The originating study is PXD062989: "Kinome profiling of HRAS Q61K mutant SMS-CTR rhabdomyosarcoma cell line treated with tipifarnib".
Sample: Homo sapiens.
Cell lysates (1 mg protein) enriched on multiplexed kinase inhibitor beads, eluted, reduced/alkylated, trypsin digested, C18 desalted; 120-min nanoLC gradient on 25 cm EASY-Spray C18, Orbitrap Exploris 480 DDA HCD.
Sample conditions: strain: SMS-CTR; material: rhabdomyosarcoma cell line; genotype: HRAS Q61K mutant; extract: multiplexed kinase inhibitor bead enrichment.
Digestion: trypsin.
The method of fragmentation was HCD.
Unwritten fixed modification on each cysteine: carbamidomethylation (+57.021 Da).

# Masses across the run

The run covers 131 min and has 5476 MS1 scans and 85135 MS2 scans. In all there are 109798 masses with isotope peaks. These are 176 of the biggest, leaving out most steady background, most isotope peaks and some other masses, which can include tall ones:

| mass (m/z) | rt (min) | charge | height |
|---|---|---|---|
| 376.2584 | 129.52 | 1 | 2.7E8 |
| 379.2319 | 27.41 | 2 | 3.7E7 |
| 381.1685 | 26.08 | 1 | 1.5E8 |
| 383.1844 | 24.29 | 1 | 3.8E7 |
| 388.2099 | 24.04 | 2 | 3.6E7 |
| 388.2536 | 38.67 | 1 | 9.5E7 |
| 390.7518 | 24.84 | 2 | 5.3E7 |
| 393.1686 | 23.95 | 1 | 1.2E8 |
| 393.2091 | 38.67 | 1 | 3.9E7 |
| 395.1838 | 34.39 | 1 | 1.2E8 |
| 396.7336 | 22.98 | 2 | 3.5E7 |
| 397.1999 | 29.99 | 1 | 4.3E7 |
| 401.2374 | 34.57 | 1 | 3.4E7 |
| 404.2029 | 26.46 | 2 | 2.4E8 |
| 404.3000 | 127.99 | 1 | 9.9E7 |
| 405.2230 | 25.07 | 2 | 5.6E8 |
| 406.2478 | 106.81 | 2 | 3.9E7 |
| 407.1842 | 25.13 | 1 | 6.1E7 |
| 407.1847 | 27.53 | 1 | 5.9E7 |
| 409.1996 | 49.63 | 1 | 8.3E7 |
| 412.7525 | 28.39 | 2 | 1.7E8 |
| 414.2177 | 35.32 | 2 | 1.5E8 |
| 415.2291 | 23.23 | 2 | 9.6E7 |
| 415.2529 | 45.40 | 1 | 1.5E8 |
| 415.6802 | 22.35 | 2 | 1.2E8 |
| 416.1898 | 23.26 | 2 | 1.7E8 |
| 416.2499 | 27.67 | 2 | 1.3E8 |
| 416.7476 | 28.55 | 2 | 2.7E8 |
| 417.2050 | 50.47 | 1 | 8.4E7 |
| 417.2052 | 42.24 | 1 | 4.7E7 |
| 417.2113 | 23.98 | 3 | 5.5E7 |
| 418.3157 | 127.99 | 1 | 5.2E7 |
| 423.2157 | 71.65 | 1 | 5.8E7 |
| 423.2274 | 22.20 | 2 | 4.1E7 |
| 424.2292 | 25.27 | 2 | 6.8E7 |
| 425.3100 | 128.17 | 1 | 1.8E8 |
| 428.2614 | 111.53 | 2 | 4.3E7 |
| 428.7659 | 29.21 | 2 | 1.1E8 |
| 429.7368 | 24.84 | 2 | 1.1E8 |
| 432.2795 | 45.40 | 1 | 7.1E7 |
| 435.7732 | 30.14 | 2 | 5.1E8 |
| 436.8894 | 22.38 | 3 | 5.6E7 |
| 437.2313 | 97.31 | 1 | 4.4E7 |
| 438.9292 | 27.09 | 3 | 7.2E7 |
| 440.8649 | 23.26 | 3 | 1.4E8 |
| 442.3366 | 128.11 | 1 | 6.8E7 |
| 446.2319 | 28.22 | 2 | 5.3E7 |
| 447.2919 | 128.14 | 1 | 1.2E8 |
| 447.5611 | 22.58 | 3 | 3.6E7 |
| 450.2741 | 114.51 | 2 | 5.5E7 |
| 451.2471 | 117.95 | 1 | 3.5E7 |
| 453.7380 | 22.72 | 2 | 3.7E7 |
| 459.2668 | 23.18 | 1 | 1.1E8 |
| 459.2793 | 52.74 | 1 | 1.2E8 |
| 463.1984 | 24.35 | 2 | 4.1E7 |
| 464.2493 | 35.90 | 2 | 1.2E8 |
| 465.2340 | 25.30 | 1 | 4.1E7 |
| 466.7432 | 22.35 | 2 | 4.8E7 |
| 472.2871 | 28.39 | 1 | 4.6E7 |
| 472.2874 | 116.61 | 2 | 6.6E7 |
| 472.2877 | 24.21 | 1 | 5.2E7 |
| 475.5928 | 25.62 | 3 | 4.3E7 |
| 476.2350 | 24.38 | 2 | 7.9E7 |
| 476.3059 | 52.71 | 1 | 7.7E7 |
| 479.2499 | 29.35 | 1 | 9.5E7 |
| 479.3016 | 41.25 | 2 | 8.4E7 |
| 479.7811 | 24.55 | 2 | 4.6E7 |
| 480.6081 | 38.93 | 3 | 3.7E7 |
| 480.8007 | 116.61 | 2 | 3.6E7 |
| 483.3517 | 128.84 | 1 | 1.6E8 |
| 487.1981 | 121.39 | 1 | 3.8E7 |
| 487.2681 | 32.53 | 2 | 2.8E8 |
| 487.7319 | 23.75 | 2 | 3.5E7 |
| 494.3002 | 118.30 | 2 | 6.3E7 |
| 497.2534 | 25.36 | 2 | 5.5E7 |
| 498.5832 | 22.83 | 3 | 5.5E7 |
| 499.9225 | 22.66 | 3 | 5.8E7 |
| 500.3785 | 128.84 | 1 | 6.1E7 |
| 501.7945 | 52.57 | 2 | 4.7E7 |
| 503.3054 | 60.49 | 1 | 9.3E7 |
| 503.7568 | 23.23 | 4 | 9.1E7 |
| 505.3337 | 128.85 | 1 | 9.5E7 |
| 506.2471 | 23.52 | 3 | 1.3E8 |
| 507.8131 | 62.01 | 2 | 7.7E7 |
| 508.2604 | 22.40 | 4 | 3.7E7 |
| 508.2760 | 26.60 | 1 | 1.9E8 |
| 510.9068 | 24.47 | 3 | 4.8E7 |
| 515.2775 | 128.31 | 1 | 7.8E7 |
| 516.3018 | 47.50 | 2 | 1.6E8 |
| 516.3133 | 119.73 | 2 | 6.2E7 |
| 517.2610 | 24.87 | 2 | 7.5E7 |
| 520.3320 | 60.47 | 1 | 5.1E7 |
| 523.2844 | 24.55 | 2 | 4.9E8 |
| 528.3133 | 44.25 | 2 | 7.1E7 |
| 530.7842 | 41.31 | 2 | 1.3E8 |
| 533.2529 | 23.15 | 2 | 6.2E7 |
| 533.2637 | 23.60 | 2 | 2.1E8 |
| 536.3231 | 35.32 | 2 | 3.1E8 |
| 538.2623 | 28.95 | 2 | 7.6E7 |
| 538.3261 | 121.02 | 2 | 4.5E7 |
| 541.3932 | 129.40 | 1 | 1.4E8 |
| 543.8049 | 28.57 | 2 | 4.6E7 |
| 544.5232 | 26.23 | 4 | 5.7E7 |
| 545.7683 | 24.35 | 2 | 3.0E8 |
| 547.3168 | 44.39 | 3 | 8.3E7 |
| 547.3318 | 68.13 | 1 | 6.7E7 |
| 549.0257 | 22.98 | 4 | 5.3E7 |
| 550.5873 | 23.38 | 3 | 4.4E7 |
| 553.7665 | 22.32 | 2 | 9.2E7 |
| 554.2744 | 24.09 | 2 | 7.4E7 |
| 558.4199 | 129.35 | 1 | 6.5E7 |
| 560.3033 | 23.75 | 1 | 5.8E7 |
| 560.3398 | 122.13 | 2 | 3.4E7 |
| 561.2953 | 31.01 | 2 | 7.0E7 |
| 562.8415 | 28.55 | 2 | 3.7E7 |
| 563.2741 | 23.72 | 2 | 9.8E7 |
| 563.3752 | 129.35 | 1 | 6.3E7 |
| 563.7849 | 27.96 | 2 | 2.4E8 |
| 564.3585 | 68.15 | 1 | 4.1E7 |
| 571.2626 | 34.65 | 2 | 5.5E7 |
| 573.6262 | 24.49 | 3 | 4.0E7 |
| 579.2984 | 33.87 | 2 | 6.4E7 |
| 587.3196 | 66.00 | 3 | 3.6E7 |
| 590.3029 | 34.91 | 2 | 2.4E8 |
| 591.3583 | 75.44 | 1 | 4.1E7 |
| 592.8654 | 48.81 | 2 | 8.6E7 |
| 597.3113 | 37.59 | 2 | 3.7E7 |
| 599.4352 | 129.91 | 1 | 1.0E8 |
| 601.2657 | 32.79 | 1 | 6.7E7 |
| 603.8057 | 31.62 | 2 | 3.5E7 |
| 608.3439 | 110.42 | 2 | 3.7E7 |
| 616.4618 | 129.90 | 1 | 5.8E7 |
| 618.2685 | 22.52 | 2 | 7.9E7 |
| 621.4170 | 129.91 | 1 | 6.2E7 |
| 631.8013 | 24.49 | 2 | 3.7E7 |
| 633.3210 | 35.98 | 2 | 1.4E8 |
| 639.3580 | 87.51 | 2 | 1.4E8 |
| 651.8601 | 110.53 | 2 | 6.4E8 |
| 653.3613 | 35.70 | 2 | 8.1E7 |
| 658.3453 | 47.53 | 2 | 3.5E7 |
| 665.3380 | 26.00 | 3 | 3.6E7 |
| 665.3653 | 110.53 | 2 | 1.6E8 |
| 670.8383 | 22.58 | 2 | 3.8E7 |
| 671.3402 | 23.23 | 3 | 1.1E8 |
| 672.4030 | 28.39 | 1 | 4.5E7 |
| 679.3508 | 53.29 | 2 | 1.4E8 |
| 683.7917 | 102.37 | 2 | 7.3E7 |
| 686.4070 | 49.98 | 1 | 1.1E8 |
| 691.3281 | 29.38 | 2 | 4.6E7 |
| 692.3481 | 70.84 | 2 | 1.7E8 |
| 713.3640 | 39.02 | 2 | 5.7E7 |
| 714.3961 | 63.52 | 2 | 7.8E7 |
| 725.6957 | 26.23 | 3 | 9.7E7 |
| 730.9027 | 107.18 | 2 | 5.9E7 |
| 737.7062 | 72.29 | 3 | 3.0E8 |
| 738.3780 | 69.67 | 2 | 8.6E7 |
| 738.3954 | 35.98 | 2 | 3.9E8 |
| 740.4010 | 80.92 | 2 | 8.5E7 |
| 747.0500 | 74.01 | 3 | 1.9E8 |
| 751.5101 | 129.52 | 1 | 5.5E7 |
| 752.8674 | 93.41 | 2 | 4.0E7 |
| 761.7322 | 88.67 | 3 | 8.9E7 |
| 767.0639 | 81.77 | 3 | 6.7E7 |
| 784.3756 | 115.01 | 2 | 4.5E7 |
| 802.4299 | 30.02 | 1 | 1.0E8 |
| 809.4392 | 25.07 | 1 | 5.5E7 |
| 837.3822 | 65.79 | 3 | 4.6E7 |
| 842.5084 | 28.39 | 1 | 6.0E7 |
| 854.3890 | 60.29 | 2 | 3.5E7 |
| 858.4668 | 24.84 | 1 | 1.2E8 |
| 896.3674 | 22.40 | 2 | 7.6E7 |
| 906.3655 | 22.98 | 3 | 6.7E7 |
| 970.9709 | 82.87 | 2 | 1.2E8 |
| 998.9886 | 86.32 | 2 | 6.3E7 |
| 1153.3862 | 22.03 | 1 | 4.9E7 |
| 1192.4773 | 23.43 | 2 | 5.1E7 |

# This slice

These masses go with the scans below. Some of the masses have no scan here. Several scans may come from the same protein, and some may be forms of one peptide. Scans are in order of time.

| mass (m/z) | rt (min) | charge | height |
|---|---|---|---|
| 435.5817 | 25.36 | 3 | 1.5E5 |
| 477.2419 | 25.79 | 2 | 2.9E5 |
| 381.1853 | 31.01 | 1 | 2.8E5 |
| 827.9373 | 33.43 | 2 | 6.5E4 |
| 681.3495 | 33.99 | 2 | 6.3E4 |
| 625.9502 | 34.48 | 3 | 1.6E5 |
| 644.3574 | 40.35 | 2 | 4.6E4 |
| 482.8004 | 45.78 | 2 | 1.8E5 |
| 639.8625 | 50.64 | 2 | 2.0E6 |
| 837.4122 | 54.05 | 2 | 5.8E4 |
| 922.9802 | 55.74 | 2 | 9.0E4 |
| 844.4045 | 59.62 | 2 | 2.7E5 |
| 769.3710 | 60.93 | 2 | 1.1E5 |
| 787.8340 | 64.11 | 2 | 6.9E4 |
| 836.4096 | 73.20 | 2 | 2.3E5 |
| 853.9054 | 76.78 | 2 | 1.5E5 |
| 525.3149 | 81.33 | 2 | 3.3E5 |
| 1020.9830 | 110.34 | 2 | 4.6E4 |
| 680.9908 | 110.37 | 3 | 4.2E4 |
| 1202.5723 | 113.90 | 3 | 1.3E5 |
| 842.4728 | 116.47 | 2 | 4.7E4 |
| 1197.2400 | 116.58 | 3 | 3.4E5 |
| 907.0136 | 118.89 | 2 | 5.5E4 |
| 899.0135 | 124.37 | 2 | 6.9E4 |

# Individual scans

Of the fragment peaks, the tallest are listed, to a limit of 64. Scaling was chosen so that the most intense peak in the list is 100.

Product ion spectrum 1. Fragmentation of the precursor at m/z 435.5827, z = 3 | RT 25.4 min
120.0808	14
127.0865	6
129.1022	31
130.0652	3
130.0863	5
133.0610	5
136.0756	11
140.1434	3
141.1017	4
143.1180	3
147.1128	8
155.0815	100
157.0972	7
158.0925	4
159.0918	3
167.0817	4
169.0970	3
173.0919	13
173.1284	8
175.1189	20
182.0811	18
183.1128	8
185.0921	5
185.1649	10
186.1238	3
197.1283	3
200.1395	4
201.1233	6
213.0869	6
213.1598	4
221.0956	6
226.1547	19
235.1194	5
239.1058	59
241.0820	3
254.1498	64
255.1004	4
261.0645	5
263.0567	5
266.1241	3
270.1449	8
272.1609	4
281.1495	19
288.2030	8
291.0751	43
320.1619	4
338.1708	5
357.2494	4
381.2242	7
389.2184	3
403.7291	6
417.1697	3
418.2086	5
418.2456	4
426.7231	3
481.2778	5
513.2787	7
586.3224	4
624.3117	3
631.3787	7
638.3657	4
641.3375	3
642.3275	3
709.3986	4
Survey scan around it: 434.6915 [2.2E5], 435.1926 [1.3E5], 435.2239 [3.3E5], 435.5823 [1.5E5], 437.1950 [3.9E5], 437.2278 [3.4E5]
Identified fragments: y1 +K (147.11); y3 +PH (381.22); y6 +SGL (638.37); y7 +A (709.40); y8^2 +P (403.73); y1-H2O (129.10); y1-NH3 (130.09); b5-H2O (481.28); a2 (200.14)
Peptide matches:
- QVTVAPASGLPHK (prob. 90%)
Protein: Tyrosine-protein kinase ABL1 (ABL1, P00519)

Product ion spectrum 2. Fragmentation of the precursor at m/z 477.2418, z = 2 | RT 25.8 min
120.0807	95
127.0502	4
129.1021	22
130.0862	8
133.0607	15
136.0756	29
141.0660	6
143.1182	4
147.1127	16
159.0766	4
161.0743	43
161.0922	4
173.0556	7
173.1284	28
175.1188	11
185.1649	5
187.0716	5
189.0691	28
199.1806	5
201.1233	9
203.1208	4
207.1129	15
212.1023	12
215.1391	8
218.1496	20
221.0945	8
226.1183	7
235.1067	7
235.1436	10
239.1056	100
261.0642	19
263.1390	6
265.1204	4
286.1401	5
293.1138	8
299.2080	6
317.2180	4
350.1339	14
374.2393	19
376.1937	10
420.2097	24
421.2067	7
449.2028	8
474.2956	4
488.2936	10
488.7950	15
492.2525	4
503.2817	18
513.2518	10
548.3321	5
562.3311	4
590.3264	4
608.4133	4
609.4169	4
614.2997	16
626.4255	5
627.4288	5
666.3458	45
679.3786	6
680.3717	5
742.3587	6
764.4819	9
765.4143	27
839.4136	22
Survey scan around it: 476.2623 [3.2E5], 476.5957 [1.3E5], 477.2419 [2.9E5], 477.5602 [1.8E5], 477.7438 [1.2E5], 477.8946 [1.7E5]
Identified fragments: y1 +K (147.11); y2 +A (218.15); y3 +V (317.22); y4 +G (374.24); y5 +E (503.28); y6 +Y (666.35); y7 +V (765.41); b2 +GM (189.07); y1-H2O (129.10); y1-NH3 (130.09); y2-NH3 (201.12); y3-H2O (299.21); a2 (161.07); int. EGV (286.14); int. YEG (350.13); int. VYEG (449.20); imm(Y) (136.08)
Peptide matches:
- GMVYEGVAK (prob. 99%)
Protein: Insulin-like growth factor 1 receptor (IGF1R, P08069)

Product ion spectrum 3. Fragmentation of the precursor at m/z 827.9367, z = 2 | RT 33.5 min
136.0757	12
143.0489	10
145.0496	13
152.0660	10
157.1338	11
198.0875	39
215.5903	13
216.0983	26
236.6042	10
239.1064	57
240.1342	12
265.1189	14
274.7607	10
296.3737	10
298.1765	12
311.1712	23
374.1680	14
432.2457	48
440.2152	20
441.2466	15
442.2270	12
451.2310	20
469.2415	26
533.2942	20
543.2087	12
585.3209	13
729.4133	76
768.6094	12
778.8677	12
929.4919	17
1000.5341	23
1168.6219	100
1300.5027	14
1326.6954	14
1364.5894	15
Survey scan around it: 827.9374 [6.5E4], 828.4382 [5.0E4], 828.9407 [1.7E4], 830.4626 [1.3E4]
Identified fragments: y4 (432.25); y5 +T (533.29); y7 +PV (729.41); y9 +AE (929.49); y10 +A (1000.53); y12 +PA (1168.62); y14 +GT (1326.70); b3 +GSA (216.10); b3-H2O (198.09); b4-H2O (311.17); b6-H2O (469.24); int. PAA (240.13); int. PVT (298.18); int. PAAAE (440.22)
Peptide matches:
- GSALGTPAAAEPVTPTSK (prob. 90%)
Protein: Tyrosine-protein kinase ABL1 (ABL1, P00519)

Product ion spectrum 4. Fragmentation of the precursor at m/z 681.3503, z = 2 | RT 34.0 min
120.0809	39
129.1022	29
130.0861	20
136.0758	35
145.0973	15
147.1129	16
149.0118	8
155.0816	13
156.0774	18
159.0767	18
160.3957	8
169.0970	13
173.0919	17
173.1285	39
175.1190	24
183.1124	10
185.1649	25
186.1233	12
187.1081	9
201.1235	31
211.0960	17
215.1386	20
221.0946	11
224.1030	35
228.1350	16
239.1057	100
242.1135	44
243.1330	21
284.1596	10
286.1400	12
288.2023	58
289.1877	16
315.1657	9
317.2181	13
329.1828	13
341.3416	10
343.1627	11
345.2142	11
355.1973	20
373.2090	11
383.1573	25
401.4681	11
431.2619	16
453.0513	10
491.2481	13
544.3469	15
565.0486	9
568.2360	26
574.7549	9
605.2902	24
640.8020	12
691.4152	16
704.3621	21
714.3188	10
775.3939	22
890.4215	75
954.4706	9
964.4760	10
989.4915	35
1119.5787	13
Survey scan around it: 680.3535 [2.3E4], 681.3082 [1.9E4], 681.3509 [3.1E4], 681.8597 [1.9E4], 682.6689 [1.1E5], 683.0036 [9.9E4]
Identified fragments: y1 +K (147.11); y3 +AA (289.19); y5 +SD (491.25); y6 +N (605.29); y7 +V (704.36); y8 +A (775.39); y9 +D (890.42); y10 +V (989.49); b2 +AT (173.09); b4 +SL (373.21); y1-H2O (129.10); y1-NH3 (130.09); y2-NH3 (201.12); b2-H2O (155.08); b3-H2O (242.11); b4-H2O (355.20); a2 (145.10); a4 (345.21); int. VDA (286.14)
Peptide matches:
- ATSLVDAVNSDAAK (prob. 99%)
Protein: Tyrosine-protein kinase ABL1 (ABL1, P00519)

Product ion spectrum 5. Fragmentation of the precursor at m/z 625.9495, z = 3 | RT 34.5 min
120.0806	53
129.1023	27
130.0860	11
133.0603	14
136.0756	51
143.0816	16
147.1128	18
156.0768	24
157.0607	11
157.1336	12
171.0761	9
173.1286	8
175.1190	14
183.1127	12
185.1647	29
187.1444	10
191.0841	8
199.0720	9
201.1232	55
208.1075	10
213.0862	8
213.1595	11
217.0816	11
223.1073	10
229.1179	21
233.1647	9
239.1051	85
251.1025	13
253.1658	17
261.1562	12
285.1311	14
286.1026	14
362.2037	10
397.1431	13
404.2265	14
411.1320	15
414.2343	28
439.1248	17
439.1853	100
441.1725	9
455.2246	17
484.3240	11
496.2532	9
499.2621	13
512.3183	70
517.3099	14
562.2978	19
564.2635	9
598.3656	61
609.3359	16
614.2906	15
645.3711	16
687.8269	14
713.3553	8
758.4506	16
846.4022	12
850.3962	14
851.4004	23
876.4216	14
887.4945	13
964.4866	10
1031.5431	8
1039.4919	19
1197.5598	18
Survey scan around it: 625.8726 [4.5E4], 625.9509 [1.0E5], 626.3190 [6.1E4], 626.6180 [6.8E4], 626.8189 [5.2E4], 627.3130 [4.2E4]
Identified fragments: y1 +K (147.11); y2 +N (261.16); y3 +T (362.20); y4 +H (499.26); y5 +D (614.29); y6 +V (713.36); y7 +Y (876.42); y8 +Y (1039.49); y10 +GT (1197.56); b2 +VE (229.12); y1-H2O (129.10); y1-NH3 (130.09); a2 (201.12); imm(F) (120.08); imm(Y) (136.08)
Peptide matches:
- VESSEFGTYYVDHTNK (prob. 99%)
Protein: Protein salvador homolog 1 (SAV1, Q9H4B6)

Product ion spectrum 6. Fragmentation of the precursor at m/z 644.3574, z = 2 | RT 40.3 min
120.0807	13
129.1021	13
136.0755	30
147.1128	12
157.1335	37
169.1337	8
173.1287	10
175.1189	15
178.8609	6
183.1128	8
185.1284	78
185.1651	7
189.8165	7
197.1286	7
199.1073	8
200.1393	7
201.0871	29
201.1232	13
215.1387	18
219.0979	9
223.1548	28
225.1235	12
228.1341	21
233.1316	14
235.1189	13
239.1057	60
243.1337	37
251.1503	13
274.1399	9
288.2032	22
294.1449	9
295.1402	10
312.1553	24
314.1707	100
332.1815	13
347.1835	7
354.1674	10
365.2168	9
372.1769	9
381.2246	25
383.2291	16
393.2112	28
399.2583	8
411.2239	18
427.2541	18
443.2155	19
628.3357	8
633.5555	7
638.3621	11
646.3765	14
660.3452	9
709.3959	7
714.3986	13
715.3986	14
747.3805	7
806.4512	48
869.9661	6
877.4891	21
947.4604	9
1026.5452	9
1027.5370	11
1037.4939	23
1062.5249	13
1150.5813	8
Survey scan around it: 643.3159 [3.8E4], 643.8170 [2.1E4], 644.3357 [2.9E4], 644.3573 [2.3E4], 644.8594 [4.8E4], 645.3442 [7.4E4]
Relative to scan 1, this peptide measures about 17.03 Da lighter. Recurring here: that scan's y1, y3, y6 and y7.
Identified fragments: y1 +K (147.11); y3 +PH (381.22); y6 +SGL (638.36); y7 +A (709.40); y8 +P (806.45); y9 +A (877.49); b3 +[Gln->pyro-Glu]-QVT (312.16); b4 +V (411.22); y1-H2O (129.10); b3-H2O (294.14); b4-H2O (393.21); a2 (183.11); a4 (383.23)
Peptide matches:
- [Gln->pyro-Glu]-QVTVAPASGLPHK (prob. 99%)
Protein: Tyrosine-protein kinase ABL1 (ABL1, P00519)

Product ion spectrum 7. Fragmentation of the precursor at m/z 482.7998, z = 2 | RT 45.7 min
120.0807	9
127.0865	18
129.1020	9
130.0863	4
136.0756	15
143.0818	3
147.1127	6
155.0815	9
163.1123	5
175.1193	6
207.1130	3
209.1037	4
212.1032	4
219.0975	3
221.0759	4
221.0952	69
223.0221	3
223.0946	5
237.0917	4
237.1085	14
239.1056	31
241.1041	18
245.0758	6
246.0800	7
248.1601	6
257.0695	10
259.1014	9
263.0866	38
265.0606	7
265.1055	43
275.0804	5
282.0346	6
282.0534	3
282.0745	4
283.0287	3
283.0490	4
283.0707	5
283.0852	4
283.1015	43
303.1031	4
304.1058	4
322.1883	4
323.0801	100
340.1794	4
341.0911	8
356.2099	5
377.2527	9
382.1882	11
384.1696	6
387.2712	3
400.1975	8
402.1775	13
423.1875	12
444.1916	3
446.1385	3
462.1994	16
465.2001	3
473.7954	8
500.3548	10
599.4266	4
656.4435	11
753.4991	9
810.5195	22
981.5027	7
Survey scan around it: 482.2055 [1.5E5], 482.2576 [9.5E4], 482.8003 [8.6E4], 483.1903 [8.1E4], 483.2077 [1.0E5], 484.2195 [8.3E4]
Identified fragments: y1 +R (175.12); y3 +VL (387.27); y4 +L (500.35); y5 +V (599.43); y6 +G (656.44); y7 +P (753.50); y7^2 (377.25); y8 +G (810.52); b2 +GP (155.08); b3 +G (212.10); a2 (127.09); parent-H2O^2 (473.80)
Peptide matches:
- GPGPGVLVLR (prob. 95%)
Protein: Insulin-like growth factor 1 receptor (IGF1R, P08069)

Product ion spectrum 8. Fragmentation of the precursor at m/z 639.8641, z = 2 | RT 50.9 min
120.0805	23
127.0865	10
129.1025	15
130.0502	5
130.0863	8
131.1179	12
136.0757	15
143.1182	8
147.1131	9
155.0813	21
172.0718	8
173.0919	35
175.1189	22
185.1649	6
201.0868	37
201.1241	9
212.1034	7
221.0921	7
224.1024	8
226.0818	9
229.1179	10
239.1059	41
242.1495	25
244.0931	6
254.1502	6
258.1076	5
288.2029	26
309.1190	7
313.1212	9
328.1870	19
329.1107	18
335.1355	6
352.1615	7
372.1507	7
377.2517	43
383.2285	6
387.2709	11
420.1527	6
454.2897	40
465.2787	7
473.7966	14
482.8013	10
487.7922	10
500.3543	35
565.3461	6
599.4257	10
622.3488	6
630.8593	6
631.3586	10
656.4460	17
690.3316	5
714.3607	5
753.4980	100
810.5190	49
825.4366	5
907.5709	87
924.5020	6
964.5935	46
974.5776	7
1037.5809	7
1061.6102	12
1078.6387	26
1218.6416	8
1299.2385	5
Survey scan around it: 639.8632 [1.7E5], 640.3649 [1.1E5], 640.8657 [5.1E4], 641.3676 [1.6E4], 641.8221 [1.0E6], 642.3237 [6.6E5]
Relative to scan 7, the neutral mass is about 314.13 Da heavier. Recurring here: scan 7's y1, y3, y4, y5, y6, y7, y7^2 and y8.
Identified fragments: y1 +R (175.12); y2 +L (288.20); y3 +V (387.27); y4 +L (500.35); y5 +V (599.43); y6 +G (656.45); y7 +P (753.50); y7^2 (377.25); y8 +G (810.52); y9 +P (907.57); y9^2 (454.29); y10 +G (964.59); y10^2 (482.80); y11 +N (1078.64); b2 +AE (201.09); b4 +NG (372.15); y11-NH3 (1061.61); a2 (173.09); parent-H2O^2 (630.86); int. GP-CO (127.09); int. GP (155.08); int. NG (172.07); int. GPG (212.10); int. EN-H2O (226.08); int. EN (244.09); int. PGV (254.15)
Peptide matches:
- AENGPGPGVLVLR (prob. 99%)
Protein: Insulin-like growth factor 1 receptor (IGF1R, P08069)

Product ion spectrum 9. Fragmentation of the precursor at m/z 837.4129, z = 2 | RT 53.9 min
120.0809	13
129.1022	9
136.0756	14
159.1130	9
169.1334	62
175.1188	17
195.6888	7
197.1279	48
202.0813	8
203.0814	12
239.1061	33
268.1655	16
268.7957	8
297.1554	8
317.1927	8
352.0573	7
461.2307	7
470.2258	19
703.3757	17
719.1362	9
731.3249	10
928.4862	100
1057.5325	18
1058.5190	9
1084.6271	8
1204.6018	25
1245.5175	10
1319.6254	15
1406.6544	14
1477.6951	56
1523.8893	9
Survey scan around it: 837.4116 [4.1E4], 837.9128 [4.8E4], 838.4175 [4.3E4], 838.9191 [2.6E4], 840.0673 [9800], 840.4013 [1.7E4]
Identified fragments: y1 +R (175.12); y3 +AA (317.19); y7 (703.38); y9 +PQ (928.49); y10 +E (1057.53); y11 +F (1204.60); y12 +D (1319.63); y13 +S (1406.65); y14 +A (1477.70); b2 +PV (197.13); b3 +A (268.17); b5 +SD (470.23); a2 (169.13); imm(F) (120.08)
Peptide matches:
- PVASDFEPQGLSEAAR (prob. 99%)
Protein: Tyrosine-protein kinase ABL1 (ABL1, P00519)

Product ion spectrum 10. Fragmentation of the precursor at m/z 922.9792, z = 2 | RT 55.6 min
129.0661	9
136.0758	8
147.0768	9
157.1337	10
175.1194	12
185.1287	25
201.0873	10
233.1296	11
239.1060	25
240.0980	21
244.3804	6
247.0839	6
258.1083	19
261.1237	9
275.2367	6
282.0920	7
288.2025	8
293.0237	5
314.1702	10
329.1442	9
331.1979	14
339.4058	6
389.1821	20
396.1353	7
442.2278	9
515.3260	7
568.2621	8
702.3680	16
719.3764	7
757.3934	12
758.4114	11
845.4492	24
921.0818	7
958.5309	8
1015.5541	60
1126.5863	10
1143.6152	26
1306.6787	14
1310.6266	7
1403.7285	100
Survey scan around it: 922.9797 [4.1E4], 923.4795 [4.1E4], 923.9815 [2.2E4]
Identified fragments: y1 +R (175.12); y2 +L (288.20); y4 +QV (515.33); y6 +NE (758.41); y7 +S (845.45); y8 +L (958.53); y9 +G (1015.55); y10 +Q (1143.62); y11 +Y (1306.68); y12 +P (1403.73); y12^2 (702.37); b2 +LA (185.13); b3 +E (314.17); b4 +Q (442.23); y10-NH3 (1126.59); y13-H2O^2 (757.39); a2 (157.13); int. AE (201.09); int. PY-CO (233.13); int. EQ-H2O (240.10); int. EQ (258.11); int. PY (261.12); int. AEQ (329.14); int. QPY (389.18); imm(Y) (136.08)
Peptide matches:
- LAEQPYQGLSNEQVLR (prob. 99%)
Protein: Insulin-like growth factor 1 receptor (IGF1R, P08069)

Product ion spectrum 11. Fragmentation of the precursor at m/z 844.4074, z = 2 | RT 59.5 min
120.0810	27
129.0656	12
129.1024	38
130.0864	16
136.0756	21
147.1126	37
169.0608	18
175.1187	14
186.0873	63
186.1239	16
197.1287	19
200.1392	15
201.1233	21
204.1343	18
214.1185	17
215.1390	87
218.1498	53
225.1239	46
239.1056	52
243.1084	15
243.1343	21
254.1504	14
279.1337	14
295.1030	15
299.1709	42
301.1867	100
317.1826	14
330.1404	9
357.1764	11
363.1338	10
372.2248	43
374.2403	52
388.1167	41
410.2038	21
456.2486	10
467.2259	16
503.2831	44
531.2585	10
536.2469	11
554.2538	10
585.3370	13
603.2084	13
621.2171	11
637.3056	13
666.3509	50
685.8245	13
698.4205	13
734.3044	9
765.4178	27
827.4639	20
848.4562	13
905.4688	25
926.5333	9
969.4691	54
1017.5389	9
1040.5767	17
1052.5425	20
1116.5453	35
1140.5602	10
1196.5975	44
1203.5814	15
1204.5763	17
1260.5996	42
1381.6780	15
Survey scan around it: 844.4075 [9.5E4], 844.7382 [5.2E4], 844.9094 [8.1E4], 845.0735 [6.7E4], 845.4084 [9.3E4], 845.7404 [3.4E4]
Relative to scan 2, the neutral mass is about 734.33 Da heavier. Shared peaks include that scan's y1, y2, y4, y5, y6 and y7.
Identified fragments: y1 +K (147.11); y2 +A (218.15); y4 +GV (374.24); y5 +E (503.28); y6 +Y (666.35); y7 +V (765.42); y9 +GM[Oxidation] (969.47); y10 +F (1116.55); y11 +S (1203.58); y12 +G (1260.60); b2 +EL (243.13); y1-H2O (129.10); y1-NH3 (130.09); y2-H2O (200.14); y2-NH3 (201.12); y8-CH4SO (848.46); y9-CH4SO (905.47); y10-CH4SO (1052.54); y12-CH4SO (1196.60); y13-H2O^2 (685.82); y14-CH4SO (1381.68); b2-H2O (225.12); b4-H2O (410.20); b5-H2O (467.23); b6-H2O (554.25); a2 (215.14); int. GQ (186.09); int. GQG (243.11); int. LGQ (299.17); int. GQGS (330.14); int. EGVA (357.18); imm(F) (120.08); imm(Y) (136.08); y11+i (1204.58)
Peptide matches:
- ELGQGSFGM[Oxidation]VYEGVAK (prob. 99%)
Protein: Insulin-like growth factor 1 receptor (IGF1R, P08069)
Further peaks fit a co-eluting peptide: EEM[Oxidation]SQLTGQNSGDVNVEINVAPGK/3 at m/z 844.73, with y2 (204.13); y3 (301.19); y4 (372.22); y6 (585.34); b5 (621.22); y7 (698.42); b6 (734.30); y8 (827.46); y9 (926.53); y10 (1040.58)

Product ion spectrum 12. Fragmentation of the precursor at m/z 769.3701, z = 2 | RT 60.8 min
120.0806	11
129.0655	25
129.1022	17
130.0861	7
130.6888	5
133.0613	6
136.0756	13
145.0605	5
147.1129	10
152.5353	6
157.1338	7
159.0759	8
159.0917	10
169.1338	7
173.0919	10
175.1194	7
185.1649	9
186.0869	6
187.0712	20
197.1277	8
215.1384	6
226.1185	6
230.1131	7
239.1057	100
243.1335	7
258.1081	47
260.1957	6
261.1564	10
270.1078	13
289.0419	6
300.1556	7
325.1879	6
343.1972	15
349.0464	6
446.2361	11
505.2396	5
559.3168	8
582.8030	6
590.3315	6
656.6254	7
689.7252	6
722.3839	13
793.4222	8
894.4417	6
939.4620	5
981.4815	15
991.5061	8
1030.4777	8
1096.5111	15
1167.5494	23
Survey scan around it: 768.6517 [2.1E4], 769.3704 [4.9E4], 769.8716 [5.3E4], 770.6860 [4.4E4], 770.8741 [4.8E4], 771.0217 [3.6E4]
Identified fragments: y1 +K (147.11); y2 +N (261.16); y4 +NA (446.24); y5 +L (559.32); y6 +Y (722.38); y7 +A (793.42); y9 +GM (981.48); y10 +D (1096.51); y11 +A (1167.55); b2 +AG (129.07); b3 +E (258.11); y1-H2O (129.10); y1-NH3 (130.09); a3 (230.11); int. GEI (300.16); imm(Y) (136.08)
Peptide matches:
- AGEIADGMAYLNANK (prob. 99%)
Protein: Insulin-like growth factor 1 receptor (IGF1R, P08069)

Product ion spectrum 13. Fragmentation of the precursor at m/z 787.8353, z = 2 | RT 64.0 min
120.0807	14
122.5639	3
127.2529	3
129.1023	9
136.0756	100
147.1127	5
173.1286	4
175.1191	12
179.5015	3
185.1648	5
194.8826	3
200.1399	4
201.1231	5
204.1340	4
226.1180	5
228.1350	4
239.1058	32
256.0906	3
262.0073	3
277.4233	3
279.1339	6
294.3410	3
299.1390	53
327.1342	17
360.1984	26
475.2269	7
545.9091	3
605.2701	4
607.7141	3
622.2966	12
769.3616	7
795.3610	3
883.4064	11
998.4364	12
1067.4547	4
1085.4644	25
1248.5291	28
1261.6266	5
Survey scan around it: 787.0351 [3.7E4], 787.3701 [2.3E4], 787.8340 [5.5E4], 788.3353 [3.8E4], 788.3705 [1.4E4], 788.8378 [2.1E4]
Identified fragments: y1 +R (175.12); y3 +GQ (360.20); y4 +D (475.23); y5 +F (622.30); y6 +F (769.36); y7 +N (883.41); y8 +D (998.44); y9 +S (1085.46); y10 +Y (1248.53); b2 +YY (327.13); y5-NH3 (605.27); y9-H2O (1067.45); a2 (299.14); imm(F) (120.08); imm(Y) (136.08)
Peptide matches:
- YYYSDNFFDGQR (prob. 90%)
Protein: Protein salvador homolog 1 (SAV1, Q9H4B6)

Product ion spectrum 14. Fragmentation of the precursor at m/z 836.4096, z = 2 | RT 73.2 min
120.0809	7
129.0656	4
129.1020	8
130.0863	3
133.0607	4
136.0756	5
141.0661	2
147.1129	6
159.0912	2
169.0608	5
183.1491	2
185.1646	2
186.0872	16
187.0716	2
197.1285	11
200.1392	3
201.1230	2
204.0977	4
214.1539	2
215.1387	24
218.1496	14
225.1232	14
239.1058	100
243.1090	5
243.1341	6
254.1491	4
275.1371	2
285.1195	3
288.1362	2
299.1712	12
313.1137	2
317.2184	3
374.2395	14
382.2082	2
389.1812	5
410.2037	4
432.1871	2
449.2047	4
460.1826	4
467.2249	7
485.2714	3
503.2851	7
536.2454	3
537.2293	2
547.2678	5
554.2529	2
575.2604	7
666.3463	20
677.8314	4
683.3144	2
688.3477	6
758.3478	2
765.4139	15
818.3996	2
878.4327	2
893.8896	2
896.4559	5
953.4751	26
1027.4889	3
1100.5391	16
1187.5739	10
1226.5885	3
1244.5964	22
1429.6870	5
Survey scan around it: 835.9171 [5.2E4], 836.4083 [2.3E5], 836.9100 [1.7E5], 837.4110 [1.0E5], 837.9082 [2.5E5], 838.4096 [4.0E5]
Relative to scan 11, this peptide measures about 16.00 Da lighter. The peaks in common include scan 11's b2, y1, y2, y4, y5, y6 and y7. Shifted by that mass: that scan's y9 to 953.48, y10 to 1100.54, y11 to 1187.57, y12 to 1244.60.
Identified fragments: y1 +K (147.11); y2 +A (218.15); y3 +V (317.22); y4 +G (374.24); y5 +E (503.29); y6 +Y (666.35); y7 +V (765.41); y8 +M (896.46); y9 +G (953.48); y10 +F (1100.54); y11 +S (1187.57); y12 +G (1244.60); y14 +GQ (1429.69); b2 +EL (243.13); y1-H2O (129.10); y1-NH3 (130.09); y2-H2O (200.14); y2-NH3 (201.12); y5-H2O (485.27); y12-H2O (1226.59); y13-H2O^2 (677.83); b2-H2O (225.12); b4-H2O (410.20); b5-H2O (467.22); b6-H2O (554.25); b8-H2O (758.35); a2 (215.14); int. EG-H2O (169.06); int. GQ (186.09); int. EG (187.07); int. GQG (243.11); int. GMV (288.14); int. LGQ (299.17); int. VYEG (449.20); imm(F) (120.08); imm(Y) (136.08)
Peptide matches:
- ELGQGSFGMVYEGVAK (prob. 99%)
Protein: Insulin-like growth factor 1 receptor (IGF1R, P08069)

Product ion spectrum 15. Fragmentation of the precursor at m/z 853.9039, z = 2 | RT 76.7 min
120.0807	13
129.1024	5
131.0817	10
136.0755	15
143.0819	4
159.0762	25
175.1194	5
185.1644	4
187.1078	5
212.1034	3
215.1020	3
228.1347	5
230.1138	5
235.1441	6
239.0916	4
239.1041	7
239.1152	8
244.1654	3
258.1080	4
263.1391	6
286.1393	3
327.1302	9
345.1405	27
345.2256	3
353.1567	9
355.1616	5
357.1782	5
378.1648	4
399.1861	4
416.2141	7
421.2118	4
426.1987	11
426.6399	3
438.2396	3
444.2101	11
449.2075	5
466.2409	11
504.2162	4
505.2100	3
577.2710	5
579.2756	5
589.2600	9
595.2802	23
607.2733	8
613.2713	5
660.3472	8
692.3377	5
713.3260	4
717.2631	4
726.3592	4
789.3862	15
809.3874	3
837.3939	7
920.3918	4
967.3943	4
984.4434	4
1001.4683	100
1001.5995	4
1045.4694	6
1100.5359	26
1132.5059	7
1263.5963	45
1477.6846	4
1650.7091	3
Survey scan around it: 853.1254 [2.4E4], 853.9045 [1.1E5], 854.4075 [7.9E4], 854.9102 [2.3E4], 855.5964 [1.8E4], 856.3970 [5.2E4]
Identified fragments: y1 +R (175.12); y3 +VA (345.23); y5 +WE (660.35); y6 +E (789.39); y8 +PD (1001.47); y9 +V (1100.54); y10 +Y (1263.60); y12 +DV (1477.68); b2 +SA (159.08); b3 +A (230.11); b4 +D (345.14); b5 +V (444.21); b6 +Y (607.27); y8-NH3 (984.44); b3-H2O (212.10); b4-H2O (327.13); b5-H2O (426.20); b6-H2O (589.26); a2 (131.08); a5 (416.21); a6 (579.28); int. AA (143.08); int. DV-CO (187.11); int. DV (215.10); int. VY-CO (235.14); int. AAD (258.11); int. VY (263.14); int. ADV (286.14); int. AADV (357.18); int. DVY (378.16); imm(Y) (136.08)
Peptide matches:
- SAADVYVPDEWEVAR (prob. 99%)
Protein: Insulin-like growth factor 1 receptor (IGF1R, P08069)

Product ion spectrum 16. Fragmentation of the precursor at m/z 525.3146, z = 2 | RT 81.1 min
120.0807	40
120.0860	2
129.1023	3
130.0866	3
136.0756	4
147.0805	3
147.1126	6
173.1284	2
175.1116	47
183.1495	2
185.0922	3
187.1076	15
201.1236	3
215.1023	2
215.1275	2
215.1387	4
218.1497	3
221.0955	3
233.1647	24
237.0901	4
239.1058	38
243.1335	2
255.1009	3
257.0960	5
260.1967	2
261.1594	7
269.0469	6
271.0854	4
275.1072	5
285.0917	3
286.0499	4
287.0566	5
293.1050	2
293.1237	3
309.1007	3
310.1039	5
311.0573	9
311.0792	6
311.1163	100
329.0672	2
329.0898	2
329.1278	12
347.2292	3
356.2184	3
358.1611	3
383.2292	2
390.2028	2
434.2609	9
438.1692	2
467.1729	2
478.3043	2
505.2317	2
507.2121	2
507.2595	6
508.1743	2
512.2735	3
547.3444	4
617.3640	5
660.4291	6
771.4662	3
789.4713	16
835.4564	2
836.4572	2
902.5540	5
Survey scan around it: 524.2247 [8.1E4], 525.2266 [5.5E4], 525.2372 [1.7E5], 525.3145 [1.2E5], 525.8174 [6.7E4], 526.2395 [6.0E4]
Identified fragments: y1 +K (147.11); y2 +I (260.20); y3 +S (347.23); y4 +S (434.26); y5 +I (547.34); y6 +I (660.43); y7 +E (789.47); y8 +L (902.55); b2 +FL (261.16); b3 +E (390.20); y1-H2O (129.10); y1-NH3 (130.09); y7-H2O (771.47); a2 (233.16); int. LEI (356.22); imm(F) (120.08)
Peptide matches:
- FLEIISSIK (prob. 99%)
Protein: Insulin-like growth factor 1 receptor (IGF1R, P08069)

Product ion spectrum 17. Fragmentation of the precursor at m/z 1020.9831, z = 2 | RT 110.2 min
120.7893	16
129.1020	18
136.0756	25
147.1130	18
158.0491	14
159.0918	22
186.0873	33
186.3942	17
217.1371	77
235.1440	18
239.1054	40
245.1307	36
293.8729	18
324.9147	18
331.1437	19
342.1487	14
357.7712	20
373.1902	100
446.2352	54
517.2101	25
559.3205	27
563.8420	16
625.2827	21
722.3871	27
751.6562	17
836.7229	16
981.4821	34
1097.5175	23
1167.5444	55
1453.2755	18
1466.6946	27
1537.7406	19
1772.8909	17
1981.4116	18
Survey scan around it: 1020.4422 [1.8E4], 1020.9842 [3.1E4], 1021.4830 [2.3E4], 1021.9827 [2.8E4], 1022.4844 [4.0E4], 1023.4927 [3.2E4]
Compared with scan 12, the neutral mass is about 503.23 Da heavier. Shared peaks include that scan's y1, y4, y5, y6, y9 and y11.
Identified fragments: y1 +K (147.11); y4 +NAN (446.24); y5 +L (559.32); y6 +Y (722.39); y9 +GMA (981.48); y11 +AD (1167.54); y14 +GEI (1466.69); y15 +A (1537.74); b2 +MI (245.13); b3 +Q (373.19); y1-H2O (129.10); a2 (217.14); int. NA (186.09); int. QMA (331.14); imm(Y) (136.08)
Peptide matches:
- MIQMAGEIADGMAYLNANK (prob. 99%)
Protein: Insulin-like growth factor 1 receptor (IGF1R, P08069)

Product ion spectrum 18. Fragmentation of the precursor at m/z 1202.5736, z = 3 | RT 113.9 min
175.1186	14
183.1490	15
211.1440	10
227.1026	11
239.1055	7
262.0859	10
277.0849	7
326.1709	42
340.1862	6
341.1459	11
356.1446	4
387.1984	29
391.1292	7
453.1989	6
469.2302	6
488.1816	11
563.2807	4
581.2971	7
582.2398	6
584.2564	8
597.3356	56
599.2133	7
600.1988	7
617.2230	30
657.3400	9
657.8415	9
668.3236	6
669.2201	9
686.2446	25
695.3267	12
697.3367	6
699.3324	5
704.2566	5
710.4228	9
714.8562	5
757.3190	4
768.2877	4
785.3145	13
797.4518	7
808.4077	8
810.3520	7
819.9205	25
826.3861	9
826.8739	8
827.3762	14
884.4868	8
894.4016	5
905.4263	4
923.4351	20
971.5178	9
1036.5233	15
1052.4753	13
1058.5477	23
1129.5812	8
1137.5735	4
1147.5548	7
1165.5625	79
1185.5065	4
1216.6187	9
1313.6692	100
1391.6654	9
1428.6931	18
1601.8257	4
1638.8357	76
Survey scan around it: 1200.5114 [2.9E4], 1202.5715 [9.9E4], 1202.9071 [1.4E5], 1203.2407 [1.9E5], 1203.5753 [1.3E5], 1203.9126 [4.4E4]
Identified fragments: y1 +R (175.12); y3 +PD (387.20); y5 +PL (597.34); y6 +L (710.42); y7 +S (797.45); y8 +S (884.49); y9 +S (971.52); y10 +S (1058.55); y11 +A (1129.58); y12 +S (1216.62); y13 +P (1313.67); y13^2 (657.34); y14 +D (1428.69); y14^2 (714.86); y16 +PL (1638.84); y16^2 (819.92); b2 +LP (211.14); b3 +E (340.19); b6 +PEE (695.33); b7 +L (808.41); b8 +D (923.44); b9 +L (1036.52); b10 +E (1165.56); b12 +PE (1391.67); b8-H2O (905.43); b10-H2O (1147.55); a2 (183.15); a10 (1137.57); int. PE (227.10); int. NM[Oxidation] (262.09); int. M[Oxidation]E (277.08); int. PLD (326.17); int. PEN (341.15); int. EPE (356.14); int. ENM[Oxidation] (391.13); int. PEPE (453.20); int. PEEL (469.23); int. PENM[Oxidation] (488.18); int. PLDPSA (581.30); int. PEPEE (582.24); int. PEELD (584.26); int. PENM[Oxidation]E (617.22); int. PEELDL (697.34); int. PENM[Oxidation]ES (704.26); y13^2+i (657.84)
Peptide matches:
- LPEPEELDLEPENM[Oxidation]ESVPLDPSASSSSLPLPDR (prob. 99%)
Protein: Insulin-like growth factor 1 receptor (IGF1R, P08069)

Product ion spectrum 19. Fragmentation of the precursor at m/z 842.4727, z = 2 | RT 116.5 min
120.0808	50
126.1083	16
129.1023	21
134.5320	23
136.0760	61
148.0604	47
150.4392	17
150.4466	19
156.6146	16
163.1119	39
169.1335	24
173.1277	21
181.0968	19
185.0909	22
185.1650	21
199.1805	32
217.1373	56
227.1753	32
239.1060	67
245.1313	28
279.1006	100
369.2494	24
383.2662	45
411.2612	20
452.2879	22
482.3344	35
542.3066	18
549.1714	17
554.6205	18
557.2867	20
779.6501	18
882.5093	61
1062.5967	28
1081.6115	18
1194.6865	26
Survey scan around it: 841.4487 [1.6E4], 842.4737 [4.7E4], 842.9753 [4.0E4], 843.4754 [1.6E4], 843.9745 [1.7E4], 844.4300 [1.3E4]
Identified fragments: y1 +E (148.06); y2 +M (279.10); b2 +LL (227.18); b4 +GV (383.27); b5 +V (482.33); b9 (882.51); b11-H2O (1062.60); a2 (199.18); int. LGVV (369.25); int. PTLV (411.26)
Peptide matches:
- LLGVVSQGQPTLVIME (prob. 90%)
Protein: Insulin-like growth factor 1 receptor (IGF1R, P08069) (or a close relative)

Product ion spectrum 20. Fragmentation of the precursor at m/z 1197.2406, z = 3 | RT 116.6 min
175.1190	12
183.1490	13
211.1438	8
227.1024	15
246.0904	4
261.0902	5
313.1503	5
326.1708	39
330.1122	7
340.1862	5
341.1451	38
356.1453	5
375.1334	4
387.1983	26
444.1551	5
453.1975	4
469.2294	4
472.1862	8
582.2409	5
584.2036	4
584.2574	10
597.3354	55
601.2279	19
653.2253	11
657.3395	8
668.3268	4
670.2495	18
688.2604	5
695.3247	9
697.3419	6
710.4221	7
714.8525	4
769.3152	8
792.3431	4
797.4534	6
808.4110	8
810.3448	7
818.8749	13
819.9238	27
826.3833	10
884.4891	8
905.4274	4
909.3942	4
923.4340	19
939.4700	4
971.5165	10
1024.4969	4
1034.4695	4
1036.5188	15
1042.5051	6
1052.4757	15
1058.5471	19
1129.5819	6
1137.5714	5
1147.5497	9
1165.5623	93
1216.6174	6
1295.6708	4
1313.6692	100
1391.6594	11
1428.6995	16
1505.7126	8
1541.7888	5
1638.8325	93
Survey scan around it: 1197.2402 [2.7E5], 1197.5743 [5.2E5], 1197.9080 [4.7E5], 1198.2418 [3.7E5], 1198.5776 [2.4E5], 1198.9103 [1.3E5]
Relative to scan 18, the neutral mass is about 16.00 Da lighter. The peaks in common include that scan's y11, y12, y13, y13^2, y14, y14^2, y16 and y16^2.
Identified fragments: y1 +R (175.12); y3 +PD (387.20); y5 +PL (597.34); y6 +L (710.42); y7 +S (797.45); y8 +S (884.49); y9 +S (971.52); y10 +S (1058.55); y11 +A (1129.58); y12 +S (1216.62); y13 +P (1313.67); y13^2 (657.34); y14 +D (1428.70); y14^2 (714.85); y15 +L (1541.79); y16 +P (1638.83); y16^2 (819.92); b2 +LP (211.14); b3 +E (340.19); b6 +PEE (695.32); b7 +L (808.41); b8 +D (923.43); b9 +L (1036.52); b10 +E (1165.56); b12 +PE (1391.66); b13 +N (1505.71); y13-H2O (1295.67); b8-H2O (905.43); b10-H2O (1147.55); a2 (183.15); a10 (1137.57); int. PE (227.10); int. NM (246.09); int. ME (261.09); int. PLD (326.17); int. PEN (341.15); int. EPE (356.15); int. ENM (375.13); int. PEPE (453.20); int. PEEL (469.23); int. PENM (472.19); int. PEPEE (582.24); int. PEELD (584.26); int. PENME (601.23); int. PENMES (688.26); int. PEELDL (697.34)
Peptide matches:
- LPEPEELDLEPENMESVPLDPSASSSSLPLPDR (prob. 98%)
Protein: Insulin-like growth factor 1 receptor (IGF1R, P08069)

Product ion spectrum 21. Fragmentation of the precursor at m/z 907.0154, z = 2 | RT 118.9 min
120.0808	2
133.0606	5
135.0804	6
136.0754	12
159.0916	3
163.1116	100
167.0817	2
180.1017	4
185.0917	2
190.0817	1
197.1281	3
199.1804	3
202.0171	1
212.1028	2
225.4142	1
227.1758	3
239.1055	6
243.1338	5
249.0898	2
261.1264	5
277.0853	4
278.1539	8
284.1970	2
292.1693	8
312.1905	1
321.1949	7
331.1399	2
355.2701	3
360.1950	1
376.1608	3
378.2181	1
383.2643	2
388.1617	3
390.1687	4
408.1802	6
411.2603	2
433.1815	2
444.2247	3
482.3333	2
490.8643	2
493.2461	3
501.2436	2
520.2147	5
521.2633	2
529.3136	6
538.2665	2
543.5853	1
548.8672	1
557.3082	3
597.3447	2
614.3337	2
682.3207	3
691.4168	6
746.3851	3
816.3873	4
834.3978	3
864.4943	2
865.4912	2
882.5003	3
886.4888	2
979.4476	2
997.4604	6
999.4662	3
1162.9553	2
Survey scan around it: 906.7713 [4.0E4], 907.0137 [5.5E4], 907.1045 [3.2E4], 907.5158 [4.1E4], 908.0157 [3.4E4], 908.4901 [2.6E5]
Compared with scan 19, this peptide measures about 129.09 Da heavier. The peaks in common include that scan's b2, b4, b5 and b9. Moved by the same mass: that scan's y2 to 408.18 (y3 here).
Identified fragments: y3 +M[Oxidation]EL (408.18); y4 +I (521.26); b2 +LL (227.18); b3 +G (284.20); b4 +V (383.26); b5 +V (482.33); b9 (882.50); y2-H2O (243.13); y3-H2O (390.17); b9-H2O (864.49); a2 (199.18); a4 (355.27)
Peptide matches:
- LLGVVSQGQPTLVIM[Oxidation]EL (prob. 90%)
Protein: Insulin-like growth factor 1 receptor (IGF1R, P08069) (or a close relative)

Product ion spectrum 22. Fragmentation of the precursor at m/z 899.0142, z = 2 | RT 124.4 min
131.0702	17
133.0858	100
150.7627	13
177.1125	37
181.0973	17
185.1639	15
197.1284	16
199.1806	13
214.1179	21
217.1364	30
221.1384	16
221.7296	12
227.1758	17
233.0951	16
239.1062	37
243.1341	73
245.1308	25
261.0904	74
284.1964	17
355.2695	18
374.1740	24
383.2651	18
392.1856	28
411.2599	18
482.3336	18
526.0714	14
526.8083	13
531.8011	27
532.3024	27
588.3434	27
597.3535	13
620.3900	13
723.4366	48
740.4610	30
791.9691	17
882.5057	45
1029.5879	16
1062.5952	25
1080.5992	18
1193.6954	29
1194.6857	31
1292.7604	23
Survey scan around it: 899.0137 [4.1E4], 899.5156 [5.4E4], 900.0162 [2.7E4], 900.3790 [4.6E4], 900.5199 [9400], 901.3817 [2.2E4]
Compared with scan 21, this peptide measures about 16.00 Da lighter. The peaks in common include that scan's b2, b3, b4, b5 and b9. Moved by the same mass: scan 21's y3 to 392.19.
Identified fragments: y3 +MEL (392.19); b2 +LL (227.18); b3 +G (284.20); b4 +V (383.27); b5 +V (482.33); b9 (882.51); b11 +PT (1080.60); b12 +L (1193.70); b13 +V (1292.76); y2-H2O (243.13); y3-H2O (374.17); b11-H2O (1062.60); a2 (199.18); a4 (355.27); int. PTLV (411.26)
Peptide matches:
- LLGVVSQGQPTLVIMEL (prob. 99%)
Protein: Insulin-like growth factor 1 receptor (IGF1R, P08069) (or a close relative)

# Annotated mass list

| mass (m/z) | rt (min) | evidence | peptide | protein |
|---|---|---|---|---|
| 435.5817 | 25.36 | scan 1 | QVTVAPASGLPHK | ABL1 |
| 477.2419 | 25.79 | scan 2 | GMVYEGVAK | IGF1R |
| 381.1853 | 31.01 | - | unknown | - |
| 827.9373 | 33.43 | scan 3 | GSALGTPAAAEPVTPTSK | ABL1 |
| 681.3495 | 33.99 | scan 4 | ATSLVDAVNSDAAK | ABL1 |
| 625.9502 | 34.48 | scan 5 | VESSEFGTYYVDHTNK | SAV1 |
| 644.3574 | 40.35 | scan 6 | [Gln->pyro-Glu]-QVTVAPASGLPHK | ABL1 |
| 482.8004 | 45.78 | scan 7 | GPGPGVLVLR | IGF1R |
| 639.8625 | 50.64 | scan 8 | AENGPGPGVLVLR | IGF1R |
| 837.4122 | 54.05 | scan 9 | PVASDFEPQGLSEAAR | ABL1 |
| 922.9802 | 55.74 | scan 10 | LAEQPYQGLSNEQVLR | IGF1R |
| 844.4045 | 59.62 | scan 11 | ELGQGSFGM[Oxidation]VYEGVAK | IGF1R |
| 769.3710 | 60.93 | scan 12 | AGEIADGMAYLNANK | IGF1R |
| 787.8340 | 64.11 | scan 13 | YYYSDNFFDGQR | SAV1 |
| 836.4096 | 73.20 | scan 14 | ELGQGSFGMVYEGVAK | IGF1R |
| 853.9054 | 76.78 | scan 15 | SAADVYVPDEWEVAR | IGF1R |
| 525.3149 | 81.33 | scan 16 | FLEIISSIK | IGF1R |
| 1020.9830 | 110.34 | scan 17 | MIQMAGEIADGMAYLNANK | IGF1R |
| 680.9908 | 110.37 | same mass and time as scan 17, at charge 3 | MIQMAGEIADGMAYLNANK | IGF1R |
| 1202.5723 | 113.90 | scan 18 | LPEPEELDLEPENM[Oxidation]ESVPLDPSASSSSLPLPDR | IGF1R |
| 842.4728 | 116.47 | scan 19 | LLGVVSQGQPTLVIME | IGF1R (or a close relative) |
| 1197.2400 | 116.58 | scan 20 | LPEPEELDLEPENMESVPLDPSASSSSLPLPDR | IGF1R |
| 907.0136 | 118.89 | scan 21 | LLGVVSQGQPTLVIM[Oxidation]EL | IGF1R (or a close relative) |
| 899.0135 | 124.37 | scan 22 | LLGVVSQGQPTLVIMEL | IGF1R (or a close relative) |

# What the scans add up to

- Scans 1, 3, 4, 6 and 9: 4 peptides of Tyrosine-protein kinase ABL1 (ABL1, P00519). These scans cover residues 32-47, 821-833, 839-856 and 934-947 of its 1130 residues.
- Scans 2, 7, 8, 10, 11, 12, 14, 15, 16, 17, 18, 19, 20, 21 and 22: 12 peptides of Insulin-like growth factor 1 receptor (IGF1R, P08069). These scans cover residues 982-996, 1004-1019, 1065-1081, 1112-1130, 1208-1223, 1259-1267, 1287-1319 and 1325-1337 of its 1367 residues. 2 of the peptides could also come from a close relative.
- Scans 5 and 13: 2 peptides of Protein salvador homolog 1 (SAV1, Q9H4B6). These scans cover residues 133-144 and 243-258 of its 383 residues.